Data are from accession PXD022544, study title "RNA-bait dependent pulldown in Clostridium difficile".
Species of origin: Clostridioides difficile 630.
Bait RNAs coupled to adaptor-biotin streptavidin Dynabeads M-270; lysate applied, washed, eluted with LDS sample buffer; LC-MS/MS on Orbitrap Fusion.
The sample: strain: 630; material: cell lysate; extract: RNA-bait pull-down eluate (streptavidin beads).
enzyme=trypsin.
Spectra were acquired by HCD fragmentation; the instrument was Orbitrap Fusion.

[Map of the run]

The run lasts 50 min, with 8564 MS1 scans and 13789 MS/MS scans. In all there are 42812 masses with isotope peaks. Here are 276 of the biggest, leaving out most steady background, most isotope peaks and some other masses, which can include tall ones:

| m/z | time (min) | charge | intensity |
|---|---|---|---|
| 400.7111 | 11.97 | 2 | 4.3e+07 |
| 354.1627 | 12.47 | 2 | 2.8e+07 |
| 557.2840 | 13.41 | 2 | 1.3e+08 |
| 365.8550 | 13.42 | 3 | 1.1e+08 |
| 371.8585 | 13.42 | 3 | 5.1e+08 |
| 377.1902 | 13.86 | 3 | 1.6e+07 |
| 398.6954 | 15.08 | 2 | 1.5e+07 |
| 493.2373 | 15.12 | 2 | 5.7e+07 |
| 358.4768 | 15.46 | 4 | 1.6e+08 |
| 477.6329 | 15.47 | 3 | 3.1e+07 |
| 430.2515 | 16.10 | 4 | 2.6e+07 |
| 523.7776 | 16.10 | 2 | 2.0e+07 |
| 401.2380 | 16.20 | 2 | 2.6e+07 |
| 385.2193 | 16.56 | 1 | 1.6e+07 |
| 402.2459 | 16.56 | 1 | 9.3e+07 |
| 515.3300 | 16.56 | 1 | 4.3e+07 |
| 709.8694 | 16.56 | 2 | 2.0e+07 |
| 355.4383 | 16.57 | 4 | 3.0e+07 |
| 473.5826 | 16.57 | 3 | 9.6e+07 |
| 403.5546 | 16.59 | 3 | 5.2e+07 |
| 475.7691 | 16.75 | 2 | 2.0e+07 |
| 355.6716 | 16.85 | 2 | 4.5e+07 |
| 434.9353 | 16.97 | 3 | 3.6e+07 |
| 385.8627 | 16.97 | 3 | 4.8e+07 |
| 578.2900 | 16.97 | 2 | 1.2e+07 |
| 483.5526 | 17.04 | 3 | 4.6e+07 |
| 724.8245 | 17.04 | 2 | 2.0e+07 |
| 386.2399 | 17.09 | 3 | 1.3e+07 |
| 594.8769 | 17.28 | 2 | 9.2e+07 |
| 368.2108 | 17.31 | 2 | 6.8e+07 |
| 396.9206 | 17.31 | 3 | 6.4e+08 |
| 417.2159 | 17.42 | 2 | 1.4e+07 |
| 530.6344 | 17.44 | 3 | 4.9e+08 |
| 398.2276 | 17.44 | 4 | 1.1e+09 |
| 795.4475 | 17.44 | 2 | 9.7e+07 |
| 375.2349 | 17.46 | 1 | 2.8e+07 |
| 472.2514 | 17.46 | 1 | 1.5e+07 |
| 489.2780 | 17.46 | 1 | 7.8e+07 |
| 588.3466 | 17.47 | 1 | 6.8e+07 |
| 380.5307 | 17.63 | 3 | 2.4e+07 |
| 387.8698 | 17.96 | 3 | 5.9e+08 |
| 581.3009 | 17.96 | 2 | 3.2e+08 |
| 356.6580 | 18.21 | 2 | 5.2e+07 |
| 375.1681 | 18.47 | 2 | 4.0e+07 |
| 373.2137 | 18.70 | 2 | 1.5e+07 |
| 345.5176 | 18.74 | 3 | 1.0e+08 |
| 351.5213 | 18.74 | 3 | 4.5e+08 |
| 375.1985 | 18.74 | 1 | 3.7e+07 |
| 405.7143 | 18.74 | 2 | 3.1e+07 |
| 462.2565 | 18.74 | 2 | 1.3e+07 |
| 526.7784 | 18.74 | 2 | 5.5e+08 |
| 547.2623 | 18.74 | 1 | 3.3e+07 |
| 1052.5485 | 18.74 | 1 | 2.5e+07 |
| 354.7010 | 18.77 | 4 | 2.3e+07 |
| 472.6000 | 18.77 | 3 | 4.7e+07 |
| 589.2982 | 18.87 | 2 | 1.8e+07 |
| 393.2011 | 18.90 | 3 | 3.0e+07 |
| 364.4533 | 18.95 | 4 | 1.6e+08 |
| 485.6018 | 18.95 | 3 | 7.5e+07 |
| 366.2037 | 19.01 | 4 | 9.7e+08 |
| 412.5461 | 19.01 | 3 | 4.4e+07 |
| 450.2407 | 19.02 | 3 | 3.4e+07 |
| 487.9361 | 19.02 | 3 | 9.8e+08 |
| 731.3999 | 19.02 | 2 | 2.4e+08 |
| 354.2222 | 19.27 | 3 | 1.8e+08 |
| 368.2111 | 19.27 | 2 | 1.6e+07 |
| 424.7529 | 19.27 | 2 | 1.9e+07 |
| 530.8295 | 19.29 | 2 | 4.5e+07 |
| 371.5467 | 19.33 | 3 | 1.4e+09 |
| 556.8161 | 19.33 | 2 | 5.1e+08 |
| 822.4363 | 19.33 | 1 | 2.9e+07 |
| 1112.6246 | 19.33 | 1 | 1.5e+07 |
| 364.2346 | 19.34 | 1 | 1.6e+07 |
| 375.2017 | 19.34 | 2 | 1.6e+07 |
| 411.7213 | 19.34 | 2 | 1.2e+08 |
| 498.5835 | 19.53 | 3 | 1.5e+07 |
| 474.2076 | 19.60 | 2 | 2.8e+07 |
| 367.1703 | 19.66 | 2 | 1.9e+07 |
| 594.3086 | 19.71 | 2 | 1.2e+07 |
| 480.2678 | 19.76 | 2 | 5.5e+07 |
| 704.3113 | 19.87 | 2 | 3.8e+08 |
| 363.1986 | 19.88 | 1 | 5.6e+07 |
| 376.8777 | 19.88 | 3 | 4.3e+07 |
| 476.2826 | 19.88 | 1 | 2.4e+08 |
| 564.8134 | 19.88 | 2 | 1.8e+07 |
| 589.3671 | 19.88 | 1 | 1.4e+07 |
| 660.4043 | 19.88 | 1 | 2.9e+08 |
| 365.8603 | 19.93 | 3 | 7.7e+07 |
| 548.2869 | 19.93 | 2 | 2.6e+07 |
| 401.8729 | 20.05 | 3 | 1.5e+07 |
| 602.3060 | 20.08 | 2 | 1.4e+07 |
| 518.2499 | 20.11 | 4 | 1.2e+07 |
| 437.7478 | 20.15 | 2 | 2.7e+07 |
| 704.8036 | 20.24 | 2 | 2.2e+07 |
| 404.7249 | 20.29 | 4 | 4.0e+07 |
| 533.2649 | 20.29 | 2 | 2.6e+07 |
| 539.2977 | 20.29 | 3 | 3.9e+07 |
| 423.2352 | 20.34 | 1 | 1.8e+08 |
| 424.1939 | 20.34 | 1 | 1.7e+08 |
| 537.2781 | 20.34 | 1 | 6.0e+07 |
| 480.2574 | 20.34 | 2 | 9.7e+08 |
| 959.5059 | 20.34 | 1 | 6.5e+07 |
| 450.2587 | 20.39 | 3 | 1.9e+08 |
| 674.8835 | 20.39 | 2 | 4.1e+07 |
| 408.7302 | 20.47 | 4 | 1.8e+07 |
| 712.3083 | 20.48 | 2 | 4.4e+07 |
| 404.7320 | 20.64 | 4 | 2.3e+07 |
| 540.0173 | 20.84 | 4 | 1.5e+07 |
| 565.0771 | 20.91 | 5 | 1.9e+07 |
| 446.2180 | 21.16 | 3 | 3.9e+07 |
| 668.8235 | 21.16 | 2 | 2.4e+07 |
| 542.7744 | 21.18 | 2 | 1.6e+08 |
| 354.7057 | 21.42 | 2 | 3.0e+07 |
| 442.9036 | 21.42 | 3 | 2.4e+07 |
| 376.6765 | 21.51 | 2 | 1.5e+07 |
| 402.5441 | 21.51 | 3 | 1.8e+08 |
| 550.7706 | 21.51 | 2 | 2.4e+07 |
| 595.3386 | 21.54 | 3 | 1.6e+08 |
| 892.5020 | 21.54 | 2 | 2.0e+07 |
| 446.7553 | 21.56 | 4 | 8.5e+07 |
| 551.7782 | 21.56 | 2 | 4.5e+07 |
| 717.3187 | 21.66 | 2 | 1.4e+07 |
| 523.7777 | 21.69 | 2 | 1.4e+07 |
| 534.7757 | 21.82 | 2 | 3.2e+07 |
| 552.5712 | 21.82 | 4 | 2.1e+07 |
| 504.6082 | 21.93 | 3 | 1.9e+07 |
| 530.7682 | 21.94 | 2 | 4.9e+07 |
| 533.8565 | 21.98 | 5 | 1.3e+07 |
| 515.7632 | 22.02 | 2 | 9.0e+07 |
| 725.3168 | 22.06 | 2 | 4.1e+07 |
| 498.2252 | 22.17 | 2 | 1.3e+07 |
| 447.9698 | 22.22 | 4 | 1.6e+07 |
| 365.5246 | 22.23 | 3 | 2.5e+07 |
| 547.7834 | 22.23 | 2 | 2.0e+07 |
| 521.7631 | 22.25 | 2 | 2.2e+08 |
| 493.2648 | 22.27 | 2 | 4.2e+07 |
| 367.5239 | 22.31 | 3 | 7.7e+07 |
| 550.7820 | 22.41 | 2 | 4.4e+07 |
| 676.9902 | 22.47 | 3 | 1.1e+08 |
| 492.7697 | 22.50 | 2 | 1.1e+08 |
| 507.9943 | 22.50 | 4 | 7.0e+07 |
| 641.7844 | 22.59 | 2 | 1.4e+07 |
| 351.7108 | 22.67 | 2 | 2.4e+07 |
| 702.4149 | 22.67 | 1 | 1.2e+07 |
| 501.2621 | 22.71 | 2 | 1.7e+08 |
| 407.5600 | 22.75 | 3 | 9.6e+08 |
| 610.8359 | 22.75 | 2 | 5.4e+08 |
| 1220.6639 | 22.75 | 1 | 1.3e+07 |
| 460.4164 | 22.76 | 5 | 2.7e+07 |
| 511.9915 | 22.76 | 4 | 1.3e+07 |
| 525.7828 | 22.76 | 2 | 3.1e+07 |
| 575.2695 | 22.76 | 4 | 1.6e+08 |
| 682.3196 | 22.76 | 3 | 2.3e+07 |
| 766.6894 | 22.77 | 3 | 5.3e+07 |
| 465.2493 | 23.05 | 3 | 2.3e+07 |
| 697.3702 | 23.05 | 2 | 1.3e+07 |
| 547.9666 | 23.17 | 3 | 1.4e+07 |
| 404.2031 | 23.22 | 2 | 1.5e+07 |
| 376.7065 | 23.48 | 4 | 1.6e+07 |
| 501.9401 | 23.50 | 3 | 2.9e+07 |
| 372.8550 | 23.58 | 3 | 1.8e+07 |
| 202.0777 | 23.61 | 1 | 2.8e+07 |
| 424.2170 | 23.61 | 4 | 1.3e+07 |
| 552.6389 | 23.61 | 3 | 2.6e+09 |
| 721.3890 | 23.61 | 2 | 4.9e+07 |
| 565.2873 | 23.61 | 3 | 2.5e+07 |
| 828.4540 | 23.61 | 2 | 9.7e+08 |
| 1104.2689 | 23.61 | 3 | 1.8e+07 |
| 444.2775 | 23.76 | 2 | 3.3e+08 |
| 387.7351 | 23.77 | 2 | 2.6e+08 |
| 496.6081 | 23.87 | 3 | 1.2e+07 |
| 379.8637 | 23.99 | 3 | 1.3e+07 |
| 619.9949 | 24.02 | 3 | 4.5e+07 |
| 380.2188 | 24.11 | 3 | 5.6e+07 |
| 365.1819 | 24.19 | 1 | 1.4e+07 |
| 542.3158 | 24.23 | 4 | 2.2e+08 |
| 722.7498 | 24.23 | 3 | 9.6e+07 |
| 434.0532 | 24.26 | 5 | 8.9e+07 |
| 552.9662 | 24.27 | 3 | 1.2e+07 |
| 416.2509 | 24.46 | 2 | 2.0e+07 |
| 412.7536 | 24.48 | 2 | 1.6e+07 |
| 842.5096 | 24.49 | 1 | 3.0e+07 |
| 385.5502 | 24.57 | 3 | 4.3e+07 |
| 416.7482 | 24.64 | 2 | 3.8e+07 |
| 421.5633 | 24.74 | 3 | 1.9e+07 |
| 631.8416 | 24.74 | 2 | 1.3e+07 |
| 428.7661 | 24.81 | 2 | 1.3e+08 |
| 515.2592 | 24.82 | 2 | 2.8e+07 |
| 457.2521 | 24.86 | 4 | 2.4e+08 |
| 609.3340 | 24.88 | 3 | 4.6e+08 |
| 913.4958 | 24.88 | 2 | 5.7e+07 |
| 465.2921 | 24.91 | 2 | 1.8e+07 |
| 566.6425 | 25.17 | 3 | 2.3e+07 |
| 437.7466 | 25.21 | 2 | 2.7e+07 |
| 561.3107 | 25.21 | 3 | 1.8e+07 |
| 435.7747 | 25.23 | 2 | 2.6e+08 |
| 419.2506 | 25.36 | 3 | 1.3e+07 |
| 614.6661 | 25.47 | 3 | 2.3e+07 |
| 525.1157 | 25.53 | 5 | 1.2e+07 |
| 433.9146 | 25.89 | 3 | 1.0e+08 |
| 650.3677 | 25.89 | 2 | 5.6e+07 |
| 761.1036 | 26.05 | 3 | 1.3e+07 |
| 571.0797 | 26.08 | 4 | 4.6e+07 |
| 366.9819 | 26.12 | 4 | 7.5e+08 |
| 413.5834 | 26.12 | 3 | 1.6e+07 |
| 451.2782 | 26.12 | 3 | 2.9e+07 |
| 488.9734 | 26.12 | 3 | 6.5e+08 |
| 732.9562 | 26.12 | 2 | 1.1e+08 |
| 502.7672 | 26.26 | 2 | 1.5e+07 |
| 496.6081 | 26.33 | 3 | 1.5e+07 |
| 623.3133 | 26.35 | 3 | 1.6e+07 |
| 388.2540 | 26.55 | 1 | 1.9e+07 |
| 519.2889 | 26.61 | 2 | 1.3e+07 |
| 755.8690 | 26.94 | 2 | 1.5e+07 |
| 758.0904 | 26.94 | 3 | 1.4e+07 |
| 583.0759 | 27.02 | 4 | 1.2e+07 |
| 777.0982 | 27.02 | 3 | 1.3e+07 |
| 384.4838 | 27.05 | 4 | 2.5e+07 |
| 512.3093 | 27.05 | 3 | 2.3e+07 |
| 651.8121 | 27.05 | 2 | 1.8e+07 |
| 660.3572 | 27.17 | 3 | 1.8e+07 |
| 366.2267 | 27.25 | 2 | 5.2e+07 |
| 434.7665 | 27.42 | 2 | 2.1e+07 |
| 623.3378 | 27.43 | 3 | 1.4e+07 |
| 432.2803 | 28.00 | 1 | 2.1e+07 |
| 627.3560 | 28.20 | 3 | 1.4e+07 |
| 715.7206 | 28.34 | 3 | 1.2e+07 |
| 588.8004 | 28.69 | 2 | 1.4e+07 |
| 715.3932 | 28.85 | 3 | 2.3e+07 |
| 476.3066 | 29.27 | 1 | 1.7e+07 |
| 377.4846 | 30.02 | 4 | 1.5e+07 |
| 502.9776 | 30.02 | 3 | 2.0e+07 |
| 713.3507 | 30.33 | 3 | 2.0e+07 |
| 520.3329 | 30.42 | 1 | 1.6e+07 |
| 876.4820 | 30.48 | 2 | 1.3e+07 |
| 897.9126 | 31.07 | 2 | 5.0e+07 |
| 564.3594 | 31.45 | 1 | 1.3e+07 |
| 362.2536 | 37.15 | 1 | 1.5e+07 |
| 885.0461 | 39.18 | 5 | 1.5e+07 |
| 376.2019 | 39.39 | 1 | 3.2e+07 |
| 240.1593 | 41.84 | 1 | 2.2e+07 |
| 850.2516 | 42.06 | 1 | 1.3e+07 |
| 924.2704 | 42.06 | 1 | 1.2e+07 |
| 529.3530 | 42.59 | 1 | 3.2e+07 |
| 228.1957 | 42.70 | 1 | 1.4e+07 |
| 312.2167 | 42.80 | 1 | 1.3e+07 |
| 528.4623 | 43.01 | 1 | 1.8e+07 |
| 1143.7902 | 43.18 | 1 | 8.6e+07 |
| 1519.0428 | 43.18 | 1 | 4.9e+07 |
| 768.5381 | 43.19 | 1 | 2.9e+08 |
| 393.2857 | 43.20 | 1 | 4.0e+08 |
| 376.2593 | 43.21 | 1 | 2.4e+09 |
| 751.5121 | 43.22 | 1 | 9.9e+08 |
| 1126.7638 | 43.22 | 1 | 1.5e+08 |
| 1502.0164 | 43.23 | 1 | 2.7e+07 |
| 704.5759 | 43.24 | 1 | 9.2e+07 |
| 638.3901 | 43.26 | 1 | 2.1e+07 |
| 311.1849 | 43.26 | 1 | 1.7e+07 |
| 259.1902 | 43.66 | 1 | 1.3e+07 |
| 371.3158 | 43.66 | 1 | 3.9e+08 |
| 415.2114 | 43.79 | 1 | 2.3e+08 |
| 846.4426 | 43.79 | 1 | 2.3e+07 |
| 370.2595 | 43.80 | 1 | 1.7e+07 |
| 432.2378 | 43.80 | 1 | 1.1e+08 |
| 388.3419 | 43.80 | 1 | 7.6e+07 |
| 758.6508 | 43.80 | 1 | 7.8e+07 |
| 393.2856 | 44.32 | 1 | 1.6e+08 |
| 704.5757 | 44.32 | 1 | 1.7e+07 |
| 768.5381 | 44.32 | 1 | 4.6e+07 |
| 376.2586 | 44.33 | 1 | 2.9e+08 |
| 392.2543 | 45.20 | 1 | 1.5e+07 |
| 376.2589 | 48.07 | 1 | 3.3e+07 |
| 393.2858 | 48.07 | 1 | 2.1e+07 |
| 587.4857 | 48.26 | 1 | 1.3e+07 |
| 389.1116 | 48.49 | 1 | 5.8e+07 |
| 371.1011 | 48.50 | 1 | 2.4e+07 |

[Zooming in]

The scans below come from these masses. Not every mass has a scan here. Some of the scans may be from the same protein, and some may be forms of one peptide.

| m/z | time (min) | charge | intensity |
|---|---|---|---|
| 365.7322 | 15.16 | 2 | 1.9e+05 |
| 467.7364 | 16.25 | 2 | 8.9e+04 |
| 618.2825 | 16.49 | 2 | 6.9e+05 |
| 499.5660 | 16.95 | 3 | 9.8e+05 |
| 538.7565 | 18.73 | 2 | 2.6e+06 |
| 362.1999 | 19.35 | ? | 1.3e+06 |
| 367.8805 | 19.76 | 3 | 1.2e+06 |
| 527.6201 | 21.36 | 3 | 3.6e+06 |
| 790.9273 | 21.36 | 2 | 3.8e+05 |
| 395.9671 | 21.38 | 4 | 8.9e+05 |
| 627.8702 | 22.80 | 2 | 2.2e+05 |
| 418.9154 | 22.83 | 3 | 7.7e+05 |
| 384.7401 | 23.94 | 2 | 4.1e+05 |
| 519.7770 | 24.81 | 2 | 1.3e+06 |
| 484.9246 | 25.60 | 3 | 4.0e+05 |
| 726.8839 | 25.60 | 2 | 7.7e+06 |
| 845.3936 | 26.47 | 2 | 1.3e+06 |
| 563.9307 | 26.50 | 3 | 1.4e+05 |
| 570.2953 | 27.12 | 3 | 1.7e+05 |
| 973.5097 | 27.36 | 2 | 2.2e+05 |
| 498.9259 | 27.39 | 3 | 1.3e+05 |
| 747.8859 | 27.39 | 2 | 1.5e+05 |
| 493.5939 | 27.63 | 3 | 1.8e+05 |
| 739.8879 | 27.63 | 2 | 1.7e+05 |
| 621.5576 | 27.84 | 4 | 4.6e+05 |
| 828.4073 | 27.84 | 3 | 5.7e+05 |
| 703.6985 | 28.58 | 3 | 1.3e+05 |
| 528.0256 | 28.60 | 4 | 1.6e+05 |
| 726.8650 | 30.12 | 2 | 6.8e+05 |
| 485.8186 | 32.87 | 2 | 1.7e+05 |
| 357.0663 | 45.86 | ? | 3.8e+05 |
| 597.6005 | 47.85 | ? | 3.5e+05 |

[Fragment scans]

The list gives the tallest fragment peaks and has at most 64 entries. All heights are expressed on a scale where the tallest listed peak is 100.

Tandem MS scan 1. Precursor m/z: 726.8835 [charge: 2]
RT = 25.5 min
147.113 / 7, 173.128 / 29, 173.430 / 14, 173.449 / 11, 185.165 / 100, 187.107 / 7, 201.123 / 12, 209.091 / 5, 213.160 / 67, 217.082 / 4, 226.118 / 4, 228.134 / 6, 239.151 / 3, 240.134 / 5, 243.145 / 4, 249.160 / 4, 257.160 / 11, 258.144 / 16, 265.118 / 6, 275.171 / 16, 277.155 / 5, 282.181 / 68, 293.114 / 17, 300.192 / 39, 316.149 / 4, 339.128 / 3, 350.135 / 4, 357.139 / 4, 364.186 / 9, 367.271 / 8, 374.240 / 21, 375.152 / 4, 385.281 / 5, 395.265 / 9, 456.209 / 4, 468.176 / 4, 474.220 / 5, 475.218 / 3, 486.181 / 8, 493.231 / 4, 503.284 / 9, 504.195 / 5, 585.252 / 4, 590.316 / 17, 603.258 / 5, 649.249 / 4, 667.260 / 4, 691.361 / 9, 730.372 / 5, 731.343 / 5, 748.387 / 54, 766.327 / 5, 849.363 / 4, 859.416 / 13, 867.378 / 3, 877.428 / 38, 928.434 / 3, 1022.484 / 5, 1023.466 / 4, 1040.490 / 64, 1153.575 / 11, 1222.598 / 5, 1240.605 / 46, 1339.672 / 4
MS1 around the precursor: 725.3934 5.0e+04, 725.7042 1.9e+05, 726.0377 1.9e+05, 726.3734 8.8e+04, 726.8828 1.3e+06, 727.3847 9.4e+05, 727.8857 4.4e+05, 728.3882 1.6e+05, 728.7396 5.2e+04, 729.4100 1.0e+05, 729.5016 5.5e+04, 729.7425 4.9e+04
Peak identities:
147.113	y_1
173.128	internal SI-CO
185.165	a_2
187.107	internal VS
201.123	internal SI
213.160	b_2
217.082	internal SE
228.134	internal VQ
249.160	internal IY-CO
257.160	y_2-H2O
258.144	y_2-NH3
265.118	internal YE-CO
275.171	y_2
277.155	internal IY
282.181	b_3-H2O
293.114	internal YE
300.192	b_3
316.149	internal SEV
350.135	internal YEG
364.186	internal SIY
374.240	y_3
375.152	internal EGTS
395.265	b_4-H2O
493.231	internal SIYE
503.284	y_4
590.316	y_5
691.361	y_6
730.372	y_7-H2O
748.387	y_7
859.416	y_8-H2O
877.428	y_8
1022.484	y_9-H2O
1023.466	y_9-NH3
1040.490	y_9
1153.575	y_10
1222.598	y_11-H2O
1240.605	y_11
1339.672	y_12
Plausible peptides:
1) IVSIYEGTSEVQK, confident, 99%

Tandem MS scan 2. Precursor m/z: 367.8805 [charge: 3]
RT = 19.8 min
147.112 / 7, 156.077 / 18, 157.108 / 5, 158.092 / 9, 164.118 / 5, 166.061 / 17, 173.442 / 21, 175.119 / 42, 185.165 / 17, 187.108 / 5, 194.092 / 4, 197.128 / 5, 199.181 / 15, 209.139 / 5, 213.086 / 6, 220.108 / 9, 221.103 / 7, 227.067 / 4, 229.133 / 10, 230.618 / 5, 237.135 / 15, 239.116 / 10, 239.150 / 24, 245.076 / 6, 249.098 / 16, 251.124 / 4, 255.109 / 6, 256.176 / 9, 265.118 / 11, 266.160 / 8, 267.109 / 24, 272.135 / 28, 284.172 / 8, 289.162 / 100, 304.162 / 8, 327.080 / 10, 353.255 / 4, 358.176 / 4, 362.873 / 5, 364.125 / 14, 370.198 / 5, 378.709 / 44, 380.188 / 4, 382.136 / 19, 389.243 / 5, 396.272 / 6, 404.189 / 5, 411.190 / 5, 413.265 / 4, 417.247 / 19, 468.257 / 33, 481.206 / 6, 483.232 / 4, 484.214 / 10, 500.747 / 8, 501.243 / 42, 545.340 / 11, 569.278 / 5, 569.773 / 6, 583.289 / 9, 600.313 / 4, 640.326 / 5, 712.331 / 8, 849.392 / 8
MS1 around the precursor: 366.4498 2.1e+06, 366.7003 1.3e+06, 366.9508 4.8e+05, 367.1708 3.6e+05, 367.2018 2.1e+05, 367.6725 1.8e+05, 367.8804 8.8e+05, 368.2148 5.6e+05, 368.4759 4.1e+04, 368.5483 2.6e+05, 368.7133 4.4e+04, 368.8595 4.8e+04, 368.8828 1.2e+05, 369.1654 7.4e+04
Peak identities:
157.108	y_1-H2O
158.092	y_1-NH3
175.119	y_1
304.162	y_2
378.709	y_6-NH3(2+)
417.247	y_3
545.340	y_4
Plausible peptides:
1) TNIVEKLER, likely, 65%
2) another sequence or form, unlikely, 35%

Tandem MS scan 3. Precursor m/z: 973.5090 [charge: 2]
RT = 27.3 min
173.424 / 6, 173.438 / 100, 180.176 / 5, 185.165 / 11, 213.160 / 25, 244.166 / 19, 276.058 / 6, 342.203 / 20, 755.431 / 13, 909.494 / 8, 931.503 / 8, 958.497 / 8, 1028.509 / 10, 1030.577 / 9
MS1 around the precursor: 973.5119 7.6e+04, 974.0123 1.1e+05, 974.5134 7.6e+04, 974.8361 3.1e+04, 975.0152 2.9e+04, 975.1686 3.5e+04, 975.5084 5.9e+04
Peak identities:
185.165	a_2
213.160	b_2
244.166	y_2
342.203	b_3
755.431	b_7
Plausible peptides:
1) VLELGKDVAM(ox)QVAAM(ox)NPK, possible, 60%
2) another sequence or form, possible, 40%

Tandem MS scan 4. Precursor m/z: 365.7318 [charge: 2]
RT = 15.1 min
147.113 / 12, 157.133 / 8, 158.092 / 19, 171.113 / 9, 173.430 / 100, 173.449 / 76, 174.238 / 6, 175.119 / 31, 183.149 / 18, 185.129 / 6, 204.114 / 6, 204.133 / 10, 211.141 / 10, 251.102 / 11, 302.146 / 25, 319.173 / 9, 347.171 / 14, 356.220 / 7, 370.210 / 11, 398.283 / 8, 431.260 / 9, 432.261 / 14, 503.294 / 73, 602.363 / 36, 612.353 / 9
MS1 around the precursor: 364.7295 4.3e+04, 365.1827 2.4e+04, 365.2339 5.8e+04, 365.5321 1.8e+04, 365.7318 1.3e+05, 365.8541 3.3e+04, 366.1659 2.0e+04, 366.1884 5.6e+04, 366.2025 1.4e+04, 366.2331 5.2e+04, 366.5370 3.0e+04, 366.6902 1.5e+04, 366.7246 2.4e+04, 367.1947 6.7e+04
Peak identities:
157.133	internal AI-CO
158.092	y_1-NH3
171.113	internal VA
175.119	y_1
185.129	internal AI
211.141	b_2-NH3
302.146	y_3-NH3
319.173	y_3
432.261	y_4
503.294	y_5
602.363	y_6
Plausible peptides:
1) KVAISGR, confident, 99%

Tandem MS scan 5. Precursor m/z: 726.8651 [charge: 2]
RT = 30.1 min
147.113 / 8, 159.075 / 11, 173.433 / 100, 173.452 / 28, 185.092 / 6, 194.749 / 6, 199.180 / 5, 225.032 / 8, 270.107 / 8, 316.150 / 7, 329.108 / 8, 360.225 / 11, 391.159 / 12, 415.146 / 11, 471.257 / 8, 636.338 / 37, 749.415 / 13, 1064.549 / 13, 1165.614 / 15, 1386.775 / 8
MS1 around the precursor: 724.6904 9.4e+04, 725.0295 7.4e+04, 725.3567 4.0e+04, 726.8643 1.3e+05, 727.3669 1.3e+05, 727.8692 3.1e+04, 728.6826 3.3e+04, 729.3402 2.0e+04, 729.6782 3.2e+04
Peak identities:
147.113	y_1
159.075	b_2
270.107	b_3-H2O
316.150	internal SDL
360.225	y_3
391.159	internal FEN
471.257	y_4-H2O
636.338	y_5
749.415	y_6
1064.549	y_9
1165.614	y_10
Plausible peptides:
1) GTETSDLIFENVK, confident, 99%

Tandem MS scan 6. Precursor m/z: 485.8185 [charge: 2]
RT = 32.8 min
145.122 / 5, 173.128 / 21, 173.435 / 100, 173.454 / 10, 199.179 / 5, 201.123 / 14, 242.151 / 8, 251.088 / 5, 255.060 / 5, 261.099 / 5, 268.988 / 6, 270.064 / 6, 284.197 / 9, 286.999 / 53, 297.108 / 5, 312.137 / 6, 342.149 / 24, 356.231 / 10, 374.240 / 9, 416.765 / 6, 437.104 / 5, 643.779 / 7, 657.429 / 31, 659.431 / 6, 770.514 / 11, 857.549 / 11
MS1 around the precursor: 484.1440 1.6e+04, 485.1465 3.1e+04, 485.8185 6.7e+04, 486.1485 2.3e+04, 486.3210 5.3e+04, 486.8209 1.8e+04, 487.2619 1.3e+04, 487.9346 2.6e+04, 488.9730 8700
Peak identities:
173.128	a_2
201.123	b_2
284.197	internal IGL
356.231	y_3-H2O
374.240	y_3
657.429	y_6
770.514	y_7
857.549	y_8
Plausible peptides:
1) LSIGLIQVK, confident, 99%

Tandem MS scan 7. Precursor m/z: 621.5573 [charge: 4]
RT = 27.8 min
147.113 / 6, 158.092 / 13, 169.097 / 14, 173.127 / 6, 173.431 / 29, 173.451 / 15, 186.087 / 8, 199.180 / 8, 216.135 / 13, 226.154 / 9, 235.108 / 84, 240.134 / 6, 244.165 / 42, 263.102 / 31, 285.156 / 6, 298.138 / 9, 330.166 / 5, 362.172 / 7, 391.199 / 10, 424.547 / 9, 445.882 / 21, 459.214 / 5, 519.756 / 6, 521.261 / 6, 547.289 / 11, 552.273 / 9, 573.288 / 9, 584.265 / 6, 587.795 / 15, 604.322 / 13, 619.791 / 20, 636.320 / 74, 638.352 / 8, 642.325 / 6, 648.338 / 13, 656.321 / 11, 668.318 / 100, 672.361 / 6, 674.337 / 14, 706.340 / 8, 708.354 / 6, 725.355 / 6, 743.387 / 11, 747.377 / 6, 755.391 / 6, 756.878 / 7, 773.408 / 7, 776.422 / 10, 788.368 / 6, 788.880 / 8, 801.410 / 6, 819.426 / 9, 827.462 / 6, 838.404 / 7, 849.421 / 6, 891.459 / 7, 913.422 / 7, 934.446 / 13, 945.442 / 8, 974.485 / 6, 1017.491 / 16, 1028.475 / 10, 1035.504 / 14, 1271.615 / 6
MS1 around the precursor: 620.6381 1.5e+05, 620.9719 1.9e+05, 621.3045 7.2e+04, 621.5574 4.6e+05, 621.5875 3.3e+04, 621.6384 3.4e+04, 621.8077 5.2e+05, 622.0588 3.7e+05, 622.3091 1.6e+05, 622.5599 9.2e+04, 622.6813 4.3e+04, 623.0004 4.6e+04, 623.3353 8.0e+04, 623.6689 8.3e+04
Peak identities:
147.113	y_1
169.097	internal PA
216.135	internal SK
226.154	y_2-H2O
235.108	a_2
244.165	y_2
263.102	b_2
298.138	internal PAE
330.166	internal LDT
362.172	b_3
391.199	y_3
445.882	y_12(3+)
459.214	b_8-NH3(2+)
519.756	y_9(2+)
547.289	y_5
552.273	y_10-CH4SO(2+)
584.265	y_10(2+)
587.795	y_11-CH4SO(2+)
619.791	y_11(2+)
636.320	y_17(3+)
648.338	y_6
668.318	y_12(2+)
706.340	b_6
776.422	y_7
788.368	b_14-NH3(2+)
801.410	b_7-H2O
819.426	b_7
827.462	y_8-CH4SO
891.459	y_8
934.446	b_8
945.442	y_17-NH3(2+)
1017.491	b_9-H2O
1035.504	b_9
Plausible peptides:
1) DFVSKELDTLPAEM(ox)DKTGVM(ox)PK, confident, 99%

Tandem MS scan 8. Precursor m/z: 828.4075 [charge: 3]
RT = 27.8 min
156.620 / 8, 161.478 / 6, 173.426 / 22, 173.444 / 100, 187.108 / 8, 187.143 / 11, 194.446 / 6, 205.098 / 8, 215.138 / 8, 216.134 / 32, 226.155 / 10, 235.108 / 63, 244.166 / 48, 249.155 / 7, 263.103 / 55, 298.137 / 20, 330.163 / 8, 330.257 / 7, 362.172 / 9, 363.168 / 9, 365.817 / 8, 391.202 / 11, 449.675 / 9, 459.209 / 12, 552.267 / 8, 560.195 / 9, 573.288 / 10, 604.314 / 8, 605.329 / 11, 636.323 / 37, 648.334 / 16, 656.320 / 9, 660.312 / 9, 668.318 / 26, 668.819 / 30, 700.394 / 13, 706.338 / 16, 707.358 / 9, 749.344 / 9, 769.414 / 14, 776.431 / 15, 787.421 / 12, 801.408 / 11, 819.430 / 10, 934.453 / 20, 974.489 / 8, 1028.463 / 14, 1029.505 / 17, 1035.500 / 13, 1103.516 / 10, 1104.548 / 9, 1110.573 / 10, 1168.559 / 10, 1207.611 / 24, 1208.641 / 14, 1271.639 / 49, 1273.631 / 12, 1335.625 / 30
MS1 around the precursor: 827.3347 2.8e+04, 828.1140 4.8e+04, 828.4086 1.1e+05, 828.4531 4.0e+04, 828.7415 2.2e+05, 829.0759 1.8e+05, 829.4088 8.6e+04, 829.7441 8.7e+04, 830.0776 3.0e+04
Same neutral mass as scan 7, at another charge and at about the same time. Shared peaks include scan 7's b_7, b_8, b_9, y_2, y_3, y_6, y_7 and y_12(2+).
Peak identities:
226.155	y_2-H2O
235.108	a_2
244.166	y_2
263.103	b_2
298.137	internal PAE
362.172	b_3
391.202	y_3
459.209	internal ELDT
636.323	y_12-CH4SO(2+)
648.334	y_6
668.318	y_12(2+)
668.819	y_12(2+) 13C
706.338	b_6
776.431	y_7
801.408	b_7-H2O
819.430	b_7
934.453	b_8
1035.500	b_9
1271.639	y_12-CH4SO
1335.625	y_12
Plausible peptides:
1) DFVSKELDTLPAEM(ox)DKTGVM(ox)PK, confident, 99%

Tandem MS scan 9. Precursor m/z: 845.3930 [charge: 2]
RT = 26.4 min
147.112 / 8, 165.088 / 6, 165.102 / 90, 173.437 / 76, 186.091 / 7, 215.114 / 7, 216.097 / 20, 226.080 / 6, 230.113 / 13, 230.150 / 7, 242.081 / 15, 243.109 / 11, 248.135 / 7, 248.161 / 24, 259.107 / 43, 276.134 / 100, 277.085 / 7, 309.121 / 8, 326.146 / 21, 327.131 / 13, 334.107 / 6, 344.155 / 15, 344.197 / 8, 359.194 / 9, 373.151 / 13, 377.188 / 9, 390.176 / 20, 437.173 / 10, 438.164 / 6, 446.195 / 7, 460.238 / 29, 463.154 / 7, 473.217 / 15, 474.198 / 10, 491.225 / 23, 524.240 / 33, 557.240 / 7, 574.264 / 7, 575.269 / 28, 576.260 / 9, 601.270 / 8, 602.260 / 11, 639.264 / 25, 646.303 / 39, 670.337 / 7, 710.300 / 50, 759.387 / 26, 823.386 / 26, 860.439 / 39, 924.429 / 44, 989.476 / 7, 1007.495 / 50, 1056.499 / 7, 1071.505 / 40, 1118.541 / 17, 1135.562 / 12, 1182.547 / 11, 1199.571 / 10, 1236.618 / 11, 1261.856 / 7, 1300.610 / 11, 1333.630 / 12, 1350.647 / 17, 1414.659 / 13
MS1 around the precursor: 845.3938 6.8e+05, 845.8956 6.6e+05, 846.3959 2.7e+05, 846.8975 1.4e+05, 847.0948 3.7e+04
Peak identities:
147.112	y_1
215.114	internal QN-CO
216.097	internal NT
230.113	internal TQ
230.150	y_2-H2O
243.109	internal QN
248.135	a_2
248.161	y_2
259.107	b_2-NH3
276.134	b_2
277.085	internal M(ox)E
326.146	internal QNT-H2O
334.107	internal ADM(ox)
344.155	internal QNT
359.194	y_3-H2O
373.151	b_3-NH3
390.176	b_3
460.238	y_4-CH4SO
473.217	b_4-H2O
474.198	b_4-NH3
491.225	b_4
524.240	y_4
575.269	y_5-CH4SO
601.270	b_5-H2O
602.260	b_5-NH3
639.264	y_5
646.303	y_6-CH4SO
710.300	y_6
759.387	y_7-CH4SO
823.386	y_7
860.439	y_8-CH4SO
924.429	y_8
1071.505	y_9
1135.562	y_10-CH4SO
1182.547	y_10-NH3
1199.571	y_10
1236.618	y_11-CH4SO
1300.610	y_11
1350.647	y_12-CH4SO
1414.659	y_12
Plausible peptides:
1) FQNTQFTIADM(ox)ETK, confident, 99%

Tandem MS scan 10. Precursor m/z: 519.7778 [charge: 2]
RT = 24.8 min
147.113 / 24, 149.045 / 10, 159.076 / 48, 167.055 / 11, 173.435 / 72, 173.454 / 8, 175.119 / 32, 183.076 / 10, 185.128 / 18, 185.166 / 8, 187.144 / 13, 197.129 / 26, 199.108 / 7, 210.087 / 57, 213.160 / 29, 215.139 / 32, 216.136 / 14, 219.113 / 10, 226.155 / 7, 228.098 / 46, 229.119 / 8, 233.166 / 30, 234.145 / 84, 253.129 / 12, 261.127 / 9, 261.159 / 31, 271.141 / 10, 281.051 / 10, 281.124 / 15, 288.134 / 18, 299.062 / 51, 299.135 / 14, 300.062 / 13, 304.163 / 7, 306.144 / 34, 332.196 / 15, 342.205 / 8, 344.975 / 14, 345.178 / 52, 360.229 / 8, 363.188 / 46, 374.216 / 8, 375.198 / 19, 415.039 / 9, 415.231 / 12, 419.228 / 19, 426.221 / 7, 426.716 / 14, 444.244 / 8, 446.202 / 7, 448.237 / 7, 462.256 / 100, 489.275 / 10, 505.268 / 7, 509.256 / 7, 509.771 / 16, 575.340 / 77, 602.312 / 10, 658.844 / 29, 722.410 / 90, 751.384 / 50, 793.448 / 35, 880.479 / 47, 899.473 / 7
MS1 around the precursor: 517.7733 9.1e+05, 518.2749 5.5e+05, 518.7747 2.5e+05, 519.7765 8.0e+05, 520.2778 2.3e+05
Peak identities:
147.113	y_1
159.076	b_2
185.166	internal IV-CO
213.160	internal IV
216.136	y_2-H2O
219.113	internal AF
228.098	b_3-H2O
229.119	internal VE
233.166	internal FI-CO
234.145	y_2
261.159	internal FI
288.134	internal SAF-H2O
299.135	b_4-H2O
306.144	internal SAF
332.196	internal AFI
342.205	internal IVE
345.178	y_3-H2O
360.229	internal FIV
363.188	y_3
419.228	internal SAFI
444.244	y_4-H2O
446.202	b_5-H2O
462.256	y_4
575.340	y_5
722.410	y_6
793.448	y_7
880.479	y_8
Plausible peptides:
1) GTSAFIVESK, confident, 99%

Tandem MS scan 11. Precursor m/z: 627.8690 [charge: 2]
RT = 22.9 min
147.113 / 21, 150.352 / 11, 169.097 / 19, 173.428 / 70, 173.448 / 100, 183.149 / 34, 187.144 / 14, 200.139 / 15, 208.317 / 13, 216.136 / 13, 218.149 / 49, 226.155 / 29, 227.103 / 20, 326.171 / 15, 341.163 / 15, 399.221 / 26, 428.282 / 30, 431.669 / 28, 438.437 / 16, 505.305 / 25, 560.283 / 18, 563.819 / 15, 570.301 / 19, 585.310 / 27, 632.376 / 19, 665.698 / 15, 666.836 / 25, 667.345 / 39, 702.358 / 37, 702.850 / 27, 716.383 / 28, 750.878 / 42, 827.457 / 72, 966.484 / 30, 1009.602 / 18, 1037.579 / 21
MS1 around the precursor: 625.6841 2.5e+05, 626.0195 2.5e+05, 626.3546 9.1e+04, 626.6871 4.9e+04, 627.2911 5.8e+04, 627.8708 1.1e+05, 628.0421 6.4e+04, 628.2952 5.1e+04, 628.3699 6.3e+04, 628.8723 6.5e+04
Peak identities:
147.113	y_1
200.139	y_2-H2O
218.149	y_2
428.282	y_4
827.457	b_7
1037.579	b_9
Plausible peptides:
1) (pyro)-QRVQFGKPIAK, probable, 90%

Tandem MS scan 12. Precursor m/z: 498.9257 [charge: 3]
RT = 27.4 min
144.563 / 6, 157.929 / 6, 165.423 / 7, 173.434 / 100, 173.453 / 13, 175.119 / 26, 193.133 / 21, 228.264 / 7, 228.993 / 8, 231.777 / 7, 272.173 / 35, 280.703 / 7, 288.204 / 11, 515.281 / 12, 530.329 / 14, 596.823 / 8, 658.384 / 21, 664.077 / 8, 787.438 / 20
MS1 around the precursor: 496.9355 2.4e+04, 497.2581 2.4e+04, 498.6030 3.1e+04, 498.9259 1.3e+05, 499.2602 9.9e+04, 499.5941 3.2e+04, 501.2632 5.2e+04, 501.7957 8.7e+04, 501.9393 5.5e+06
Peak identities:
175.119	y_1
288.204	y_2
515.281	y_8(2+)
530.329	y_4
596.823	y_9(2+)
658.384	y_5
787.438	y_6
Plausible peptides:
1) (ac)-M(ox)LYNKEQELLR, confident, 99%

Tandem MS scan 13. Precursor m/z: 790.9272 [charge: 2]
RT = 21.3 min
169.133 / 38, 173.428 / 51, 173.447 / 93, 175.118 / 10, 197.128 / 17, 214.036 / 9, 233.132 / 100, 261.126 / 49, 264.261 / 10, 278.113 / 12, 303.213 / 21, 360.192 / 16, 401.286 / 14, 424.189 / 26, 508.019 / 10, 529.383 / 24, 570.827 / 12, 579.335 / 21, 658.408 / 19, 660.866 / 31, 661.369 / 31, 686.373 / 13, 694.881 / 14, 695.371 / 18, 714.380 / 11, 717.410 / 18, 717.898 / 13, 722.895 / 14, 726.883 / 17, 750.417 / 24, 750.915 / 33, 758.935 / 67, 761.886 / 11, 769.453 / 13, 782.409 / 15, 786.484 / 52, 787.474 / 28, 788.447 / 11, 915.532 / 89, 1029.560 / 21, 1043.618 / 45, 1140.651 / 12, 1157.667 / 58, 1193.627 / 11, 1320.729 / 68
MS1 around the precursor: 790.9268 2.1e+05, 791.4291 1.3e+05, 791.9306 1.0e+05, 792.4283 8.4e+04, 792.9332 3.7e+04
Peak identities:
197.128	b_2-CH4SO
233.132	a_2
261.126	b_2
278.113	internal YN
303.213	y_2
360.192	b_3-CH4SO
424.189	b_3
529.383	y_4
570.827	y_9-NH3(2+)
579.335	y_9(2+)
660.866	y_10(2+)
661.369	y_10(2+) 13C
717.410	y_11(2+)
769.453	y_6-NH3
782.409	prec-NH3(2+)
786.484	y_6
915.532	y_7
1043.618	y_8
1140.651	y_9-NH3
1157.667	y_9
1320.729	y_10
Plausible peptides:
1) M(ox)LYNKEQELLRK, confident, 99%

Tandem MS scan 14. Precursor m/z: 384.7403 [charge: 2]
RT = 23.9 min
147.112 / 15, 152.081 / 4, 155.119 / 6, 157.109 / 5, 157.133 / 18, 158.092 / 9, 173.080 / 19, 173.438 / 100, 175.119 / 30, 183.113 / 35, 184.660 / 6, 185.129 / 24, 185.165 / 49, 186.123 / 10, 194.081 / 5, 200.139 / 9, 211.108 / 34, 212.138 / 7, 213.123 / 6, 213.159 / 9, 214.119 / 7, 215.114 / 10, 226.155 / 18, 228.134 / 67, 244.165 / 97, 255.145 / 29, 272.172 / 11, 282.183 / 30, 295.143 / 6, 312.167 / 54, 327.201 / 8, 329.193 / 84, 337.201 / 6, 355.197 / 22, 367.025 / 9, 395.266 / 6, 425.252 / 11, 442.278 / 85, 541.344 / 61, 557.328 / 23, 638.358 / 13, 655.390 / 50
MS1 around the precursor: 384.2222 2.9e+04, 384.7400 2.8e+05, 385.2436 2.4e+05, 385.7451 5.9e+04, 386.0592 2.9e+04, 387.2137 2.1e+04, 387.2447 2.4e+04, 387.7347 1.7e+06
Peak identities:
157.109	y_1-H2O
158.092	y_1-NH3
175.119	y_1
185.165	internal VI-CO
186.123	internal NV-CO
200.139	a_2
211.108	b_2-NH3
213.159	internal VI
214.119	internal NV
228.134	b_2
255.145	y_2-NH3
272.172	y_2
312.167	y_3-NH3
327.201	b_3
329.193	y_3
425.252	y_4-NH3
442.278	y_4
541.344	y_5
638.358	y_6-NH3
655.390	y_6
Plausible peptides:
1) LNVIGPR, confident, 99%

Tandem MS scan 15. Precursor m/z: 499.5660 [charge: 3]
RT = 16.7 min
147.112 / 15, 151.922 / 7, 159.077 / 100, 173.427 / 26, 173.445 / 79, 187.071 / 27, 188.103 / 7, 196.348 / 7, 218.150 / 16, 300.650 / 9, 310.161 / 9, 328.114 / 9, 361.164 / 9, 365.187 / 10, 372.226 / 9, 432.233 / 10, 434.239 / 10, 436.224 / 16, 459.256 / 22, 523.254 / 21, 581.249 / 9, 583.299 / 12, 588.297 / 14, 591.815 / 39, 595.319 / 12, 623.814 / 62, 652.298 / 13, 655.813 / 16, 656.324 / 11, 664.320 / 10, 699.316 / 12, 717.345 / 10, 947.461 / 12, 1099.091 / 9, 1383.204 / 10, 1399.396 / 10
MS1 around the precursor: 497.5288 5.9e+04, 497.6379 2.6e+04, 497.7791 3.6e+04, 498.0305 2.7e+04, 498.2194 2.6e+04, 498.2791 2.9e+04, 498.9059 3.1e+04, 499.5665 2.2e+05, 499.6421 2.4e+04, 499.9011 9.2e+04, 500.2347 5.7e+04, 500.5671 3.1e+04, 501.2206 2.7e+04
Peak identities:
147.112	y_1
159.077	a_2
187.071	b_2
218.150	y_2
361.164	internal GM(ox)R
365.187	y_3
372.226	y_4-CH4SO
436.224	y_4
459.256	y_5-CH4SO
523.254	y_5
588.297	y_6-CH4SO
623.814	y_12-CH4SO(2+)
652.298	y_6
655.813	y_12(2+)
699.316	b_7-H2O
717.345	b_7
Plausible peptides:
1) DAGM(ox)RVAQESAM(ox)AK, confident, 99%

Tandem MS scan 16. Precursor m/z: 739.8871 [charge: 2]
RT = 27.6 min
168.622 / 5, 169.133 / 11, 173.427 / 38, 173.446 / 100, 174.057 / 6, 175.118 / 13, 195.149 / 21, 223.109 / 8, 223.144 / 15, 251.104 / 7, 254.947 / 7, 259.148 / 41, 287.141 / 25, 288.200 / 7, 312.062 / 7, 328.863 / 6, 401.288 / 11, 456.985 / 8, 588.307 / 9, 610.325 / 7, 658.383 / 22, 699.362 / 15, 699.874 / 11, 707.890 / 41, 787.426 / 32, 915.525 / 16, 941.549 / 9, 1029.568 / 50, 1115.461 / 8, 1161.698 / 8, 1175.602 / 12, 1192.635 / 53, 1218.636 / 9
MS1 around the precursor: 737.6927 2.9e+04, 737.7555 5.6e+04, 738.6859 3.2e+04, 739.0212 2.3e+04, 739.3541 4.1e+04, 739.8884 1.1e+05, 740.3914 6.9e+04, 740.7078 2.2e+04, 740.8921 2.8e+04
Relative to scan 12, this peptide measures about 16.00 Da lighter. Shared peaks include that scan's y_1, y_2, y_5 and y_6.
Peak identities:
174.057	b_1
175.118	y_1
259.148	a_2
287.141	b_2
288.200	y_2
401.288	y_3
588.307	y_9-NH3(2+)
658.383	y_5
787.426	y_6
915.525	y_7
1029.568	y_8
1175.602	y_9-NH3
1192.635	y_9
Plausible peptides:
1) (ac)-MLYNKEQELLR, confident, 99%

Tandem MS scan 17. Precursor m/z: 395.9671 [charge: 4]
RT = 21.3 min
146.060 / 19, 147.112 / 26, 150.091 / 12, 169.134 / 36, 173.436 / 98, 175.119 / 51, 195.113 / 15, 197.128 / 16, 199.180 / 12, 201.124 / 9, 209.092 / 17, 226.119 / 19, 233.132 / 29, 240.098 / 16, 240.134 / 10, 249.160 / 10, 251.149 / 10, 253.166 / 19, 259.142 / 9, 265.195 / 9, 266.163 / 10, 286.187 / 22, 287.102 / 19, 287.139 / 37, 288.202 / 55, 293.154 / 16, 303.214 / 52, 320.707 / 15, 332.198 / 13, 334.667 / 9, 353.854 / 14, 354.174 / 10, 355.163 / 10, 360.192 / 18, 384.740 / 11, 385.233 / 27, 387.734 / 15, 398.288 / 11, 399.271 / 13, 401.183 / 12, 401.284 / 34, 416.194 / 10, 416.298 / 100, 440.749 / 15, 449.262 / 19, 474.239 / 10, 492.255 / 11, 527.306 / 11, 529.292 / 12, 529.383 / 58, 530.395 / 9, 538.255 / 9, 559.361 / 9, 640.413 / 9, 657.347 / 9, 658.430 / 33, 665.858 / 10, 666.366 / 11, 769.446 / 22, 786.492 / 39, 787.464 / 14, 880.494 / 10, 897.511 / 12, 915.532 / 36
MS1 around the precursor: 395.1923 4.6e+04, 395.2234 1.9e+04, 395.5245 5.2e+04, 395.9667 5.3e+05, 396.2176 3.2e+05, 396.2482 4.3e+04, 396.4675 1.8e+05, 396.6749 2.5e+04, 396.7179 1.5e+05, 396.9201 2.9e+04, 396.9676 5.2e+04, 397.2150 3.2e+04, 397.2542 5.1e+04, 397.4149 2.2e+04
Same neutral mass as scan 13, in a different charge state and at about the same time. Recurring here: that scan's y_2, y_4, y_6 and y_7.
Peak identities:
147.112	y_1
197.128	b_2-CH4SO
233.132	a_2
265.195	y_4(2+)
286.187	y_2-NH3
303.214	y_2
320.707	y_5-H2O(2+)
360.192	b_3-CH4SO
384.740	y_6-H2O(2+)
385.233	y_6-NH3(2+)
398.288	y_3-H2O
399.271	y_3-NH3
416.298	y_3
449.262	y_7-H2O(2+)
474.239	b_4-CH4SO
529.383	y_4
640.413	y_5-H2O
658.430	y_5
769.446	y_6-NH3
786.492	y_6
897.511	y_7-H2O
915.532	y_7
Plausible peptides:
1) M(ox)LYNKEQELLRK, confident, 99%

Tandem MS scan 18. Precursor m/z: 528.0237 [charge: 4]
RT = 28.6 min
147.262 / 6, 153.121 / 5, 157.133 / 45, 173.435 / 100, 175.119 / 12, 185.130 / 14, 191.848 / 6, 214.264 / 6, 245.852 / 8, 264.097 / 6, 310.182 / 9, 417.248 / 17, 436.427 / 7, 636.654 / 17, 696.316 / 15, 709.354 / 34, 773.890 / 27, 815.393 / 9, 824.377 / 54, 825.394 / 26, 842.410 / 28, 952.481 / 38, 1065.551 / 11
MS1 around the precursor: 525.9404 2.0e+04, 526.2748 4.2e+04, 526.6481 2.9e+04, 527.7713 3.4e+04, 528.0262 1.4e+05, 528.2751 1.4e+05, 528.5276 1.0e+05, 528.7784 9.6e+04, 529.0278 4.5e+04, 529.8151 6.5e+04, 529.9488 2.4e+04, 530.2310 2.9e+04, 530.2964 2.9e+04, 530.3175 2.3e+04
Peak identities:
157.133	a_2
175.119	y_1
185.130	b_2
417.248	y_3
709.354	y_5
773.890	y_13(2+)
824.377	y_6
842.410	y_14(2+)
952.481	y_7
1065.551	y_8
Plausible peptides:
1) ALQLHGGYGFIKDYEIER, confident, 99%

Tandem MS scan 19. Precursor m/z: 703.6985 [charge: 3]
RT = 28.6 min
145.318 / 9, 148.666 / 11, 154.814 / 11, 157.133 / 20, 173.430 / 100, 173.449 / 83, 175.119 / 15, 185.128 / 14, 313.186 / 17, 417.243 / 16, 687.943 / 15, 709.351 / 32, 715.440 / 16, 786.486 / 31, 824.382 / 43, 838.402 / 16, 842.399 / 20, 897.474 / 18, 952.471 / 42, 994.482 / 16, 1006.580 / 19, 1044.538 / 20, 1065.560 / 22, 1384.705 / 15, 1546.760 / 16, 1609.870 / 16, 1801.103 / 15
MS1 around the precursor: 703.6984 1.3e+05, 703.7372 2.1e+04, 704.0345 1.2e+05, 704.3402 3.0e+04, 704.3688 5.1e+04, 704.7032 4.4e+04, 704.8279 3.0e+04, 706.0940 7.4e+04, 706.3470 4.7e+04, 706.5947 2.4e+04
Same neutral mass as scan 18, in a different charge state and at about the same time. Shared peaks include scan 18's b_2, y_1, y_3, y_5, y_6, y_7, y_8 and y_14(2+).
Peak identities:
157.133	a_2
175.119	y_1
185.128	b_2
313.186	b_3
417.243	y_3
709.351	y_5
824.382	y_6
838.402	b_15-NH3(2+)
842.399	y_14(2+)
897.474	b_9
952.471	y_7
1044.538	b_10
1065.560	y_8
1546.760	y_13
Plausible peptides:
1) ALQLHGGYGFIKDYEIER, confident, 99%

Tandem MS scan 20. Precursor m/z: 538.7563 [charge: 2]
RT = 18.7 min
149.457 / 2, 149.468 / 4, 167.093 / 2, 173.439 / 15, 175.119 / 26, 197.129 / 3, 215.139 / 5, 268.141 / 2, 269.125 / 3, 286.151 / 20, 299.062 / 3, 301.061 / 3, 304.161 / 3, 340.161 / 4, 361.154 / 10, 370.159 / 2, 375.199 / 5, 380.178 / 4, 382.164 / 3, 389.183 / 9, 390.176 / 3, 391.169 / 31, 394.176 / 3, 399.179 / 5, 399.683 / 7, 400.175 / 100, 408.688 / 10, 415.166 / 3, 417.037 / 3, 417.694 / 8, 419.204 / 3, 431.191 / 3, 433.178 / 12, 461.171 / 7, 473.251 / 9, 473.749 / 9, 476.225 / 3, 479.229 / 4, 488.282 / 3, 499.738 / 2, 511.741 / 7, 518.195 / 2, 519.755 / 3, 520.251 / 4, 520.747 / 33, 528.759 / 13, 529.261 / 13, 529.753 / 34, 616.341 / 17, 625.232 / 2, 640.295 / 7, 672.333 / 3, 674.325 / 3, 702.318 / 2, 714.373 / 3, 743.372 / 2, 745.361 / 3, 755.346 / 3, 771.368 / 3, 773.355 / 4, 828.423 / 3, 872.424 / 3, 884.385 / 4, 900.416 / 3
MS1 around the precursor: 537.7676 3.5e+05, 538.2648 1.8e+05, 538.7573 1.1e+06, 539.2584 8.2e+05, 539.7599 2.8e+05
Peak identities: -
Plausible peptides: unassigned

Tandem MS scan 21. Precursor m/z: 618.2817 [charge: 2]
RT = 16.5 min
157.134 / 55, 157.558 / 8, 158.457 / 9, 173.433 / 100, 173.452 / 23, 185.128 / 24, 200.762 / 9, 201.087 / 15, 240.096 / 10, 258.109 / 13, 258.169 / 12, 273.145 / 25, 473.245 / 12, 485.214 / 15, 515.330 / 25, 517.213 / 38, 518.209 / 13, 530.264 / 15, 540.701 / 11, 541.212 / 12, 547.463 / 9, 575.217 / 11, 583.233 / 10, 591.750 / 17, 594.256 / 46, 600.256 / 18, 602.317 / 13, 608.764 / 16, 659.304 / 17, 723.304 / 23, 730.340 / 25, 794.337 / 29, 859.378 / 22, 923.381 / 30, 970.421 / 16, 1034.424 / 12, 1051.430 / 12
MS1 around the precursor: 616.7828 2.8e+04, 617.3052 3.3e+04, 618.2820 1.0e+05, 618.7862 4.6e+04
Peak identities:
157.134	a_2
185.128	b_2
240.096	internal AEG-H2O
258.109	internal AEG
517.213	y_9-H2O(2+)
594.256	y_5
659.304	y_6-CH4SO
723.304	y_6
730.340	y_7-CH4SO
794.337	y_7
859.378	y_8-CH4SO
923.381	y_8
1034.424	y_9-NH3
1051.430	y_9
Plausible peptides:
1) ALQEAEGNM(ox)EK, confident, 99%

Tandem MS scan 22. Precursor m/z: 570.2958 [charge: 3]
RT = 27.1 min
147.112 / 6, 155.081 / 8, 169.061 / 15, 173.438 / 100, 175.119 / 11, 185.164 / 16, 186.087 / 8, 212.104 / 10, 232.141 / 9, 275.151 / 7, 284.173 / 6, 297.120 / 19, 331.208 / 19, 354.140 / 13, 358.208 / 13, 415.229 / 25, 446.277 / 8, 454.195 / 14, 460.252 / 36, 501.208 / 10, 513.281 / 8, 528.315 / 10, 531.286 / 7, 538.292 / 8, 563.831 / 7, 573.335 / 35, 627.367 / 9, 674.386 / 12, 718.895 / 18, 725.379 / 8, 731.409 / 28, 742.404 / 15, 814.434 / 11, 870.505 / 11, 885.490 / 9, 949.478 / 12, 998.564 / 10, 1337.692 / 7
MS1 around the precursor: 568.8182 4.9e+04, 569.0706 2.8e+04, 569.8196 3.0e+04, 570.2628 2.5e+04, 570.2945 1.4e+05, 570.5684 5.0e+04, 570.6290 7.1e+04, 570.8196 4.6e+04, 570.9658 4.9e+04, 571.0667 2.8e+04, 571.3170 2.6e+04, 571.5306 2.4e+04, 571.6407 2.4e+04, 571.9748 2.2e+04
Peak identities:
169.061	b_2-H2O
175.119	y_1
232.141	y_2
297.120	b_3-H2O
331.208	y_3
354.140	b_4-H2O
446.277	internal GFKI
460.252	y_4
501.208	b_5-H2O
573.335	y_5
674.386	y_6
731.409	y_7
949.478	y_9
998.564	y_10-CH4SO
Plausible peptides:
1) EGQGFKIAM(ox)GTLEVGR, confident, 99%

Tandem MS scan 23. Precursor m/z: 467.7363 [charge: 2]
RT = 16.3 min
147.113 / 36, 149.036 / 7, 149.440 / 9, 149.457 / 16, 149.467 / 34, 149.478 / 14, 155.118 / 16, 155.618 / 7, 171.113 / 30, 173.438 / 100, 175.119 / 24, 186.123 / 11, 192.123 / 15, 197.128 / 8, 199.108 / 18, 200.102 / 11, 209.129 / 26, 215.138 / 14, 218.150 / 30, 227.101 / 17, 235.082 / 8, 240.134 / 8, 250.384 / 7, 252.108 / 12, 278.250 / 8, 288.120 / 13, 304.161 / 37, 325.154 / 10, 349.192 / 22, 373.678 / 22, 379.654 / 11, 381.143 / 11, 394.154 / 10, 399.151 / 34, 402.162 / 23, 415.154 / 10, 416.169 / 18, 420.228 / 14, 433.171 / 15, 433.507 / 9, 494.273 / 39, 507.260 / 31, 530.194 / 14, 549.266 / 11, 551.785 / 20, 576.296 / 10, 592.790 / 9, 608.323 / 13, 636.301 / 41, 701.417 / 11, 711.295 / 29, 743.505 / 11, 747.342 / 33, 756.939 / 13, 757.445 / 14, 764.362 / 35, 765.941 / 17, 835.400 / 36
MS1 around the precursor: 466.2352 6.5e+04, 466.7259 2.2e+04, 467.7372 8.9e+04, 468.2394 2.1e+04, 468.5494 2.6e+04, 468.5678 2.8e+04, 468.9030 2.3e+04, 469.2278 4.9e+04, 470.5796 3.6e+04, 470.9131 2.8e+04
Peak identities:
147.113	y_1
171.113	b_2
218.150	y_2
288.120	internal ESA
349.192	y_3
373.678	y_7-H2O(2+)
420.228	y_4
507.260	y_5
636.301	y_6
747.342	y_7-NH3
764.362	y_7
835.400	y_8
Plausible peptides:
1) VAQESAMAK, confident, 99%

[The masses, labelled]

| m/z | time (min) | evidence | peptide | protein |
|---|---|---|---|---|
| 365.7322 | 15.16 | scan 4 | KVAISGR | rnj |
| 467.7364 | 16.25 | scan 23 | VAQESAMAK | acdB |
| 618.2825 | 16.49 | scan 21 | ALQEAEGNM(ox)EK | tsf |
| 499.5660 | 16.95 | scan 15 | DAGM(ox)RVAQESAM(ox)AK | acdB |
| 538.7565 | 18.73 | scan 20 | unknown | - |
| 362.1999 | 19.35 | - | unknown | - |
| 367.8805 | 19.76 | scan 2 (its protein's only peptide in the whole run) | TNIVEKLER (uncertain) | Radical SAM superfamily protein (Q186W6), if the peptide is right (rests on one peptide) |
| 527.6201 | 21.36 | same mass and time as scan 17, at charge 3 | M(ox)LYNKEQELLRK | acdB |
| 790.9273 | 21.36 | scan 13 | M(ox)LYNKEQELLRK | acdB |
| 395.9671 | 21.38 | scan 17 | M(ox)LYNKEQELLRK | acdB |
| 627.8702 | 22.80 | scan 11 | (pyro)-QRVQFGKPIAK | acdB |
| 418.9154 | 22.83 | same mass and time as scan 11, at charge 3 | (pyro)-QRVQFGKPIAK | acdB |
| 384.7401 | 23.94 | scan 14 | LNVIGPR | rnj |
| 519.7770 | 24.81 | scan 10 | GTSAFIVESK | acdB |
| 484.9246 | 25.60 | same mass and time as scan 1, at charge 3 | IVSIYEGTSEVQK | acdB |
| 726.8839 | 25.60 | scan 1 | IVSIYEGTSEVQK | acdB |
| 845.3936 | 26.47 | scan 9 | FQNTQFTIADM(ox)ETK | acdB |
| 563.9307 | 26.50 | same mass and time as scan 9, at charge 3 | FQNTQFTIADM(ox)ETK | acdB |
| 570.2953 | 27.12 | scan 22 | EGQGFKIAM(ox)GTLEVGR | acdB |
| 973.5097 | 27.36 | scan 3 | VLELGKDVAM(ox)QVAAM(ox)NPK (uncertain) | tsf, if the peptide is right |
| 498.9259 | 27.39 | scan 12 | (ac)-M(ox)LYNKEQELLR | acdB |
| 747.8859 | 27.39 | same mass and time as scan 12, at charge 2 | (ac)-M(ox)LYNKEQELLR | acdB |
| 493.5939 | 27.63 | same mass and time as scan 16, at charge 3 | (ac)-MLYNKEQELLR | acdB |
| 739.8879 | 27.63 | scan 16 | (ac)-MLYNKEQELLR | acdB |
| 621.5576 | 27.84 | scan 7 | DFVSKELDTLPAEM(ox)DKTGVM(ox)PK | acdB |
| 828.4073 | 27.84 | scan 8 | DFVSKELDTLPAEM(ox)DKTGVM(ox)PK | acdB |
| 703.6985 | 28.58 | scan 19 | ALQLHGGYGFIKDYEIER | acdB |
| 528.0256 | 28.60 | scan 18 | ALQLHGGYGFIKDYEIER | acdB |
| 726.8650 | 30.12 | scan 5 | GTETSDLIFENVK | acdB |
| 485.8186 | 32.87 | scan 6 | LSIGLIQVK | rnj |
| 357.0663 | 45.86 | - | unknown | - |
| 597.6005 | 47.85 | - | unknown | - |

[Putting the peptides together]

- Scans 1, 5, 7, 8, 9, 10, 11, 12, 13, 15, 16, 17, 18, 19, 22 and 23: 12 peptides of Acyl-CoA dehydrogenase, short-chain specific (acdB, Q188I5). These scans cover residues 1-12, 16-37, 178-187, 204-216, 226-241, 265-289, 305-318, 332-349 and 356-368 of its 377 residues.
- Scans 4, 6 and 14: 3 peptides of Ribonuclease J (rnj, Q18BF6). These scans cover residues 101-109, 120-126 and 254-260 of its 558 residues.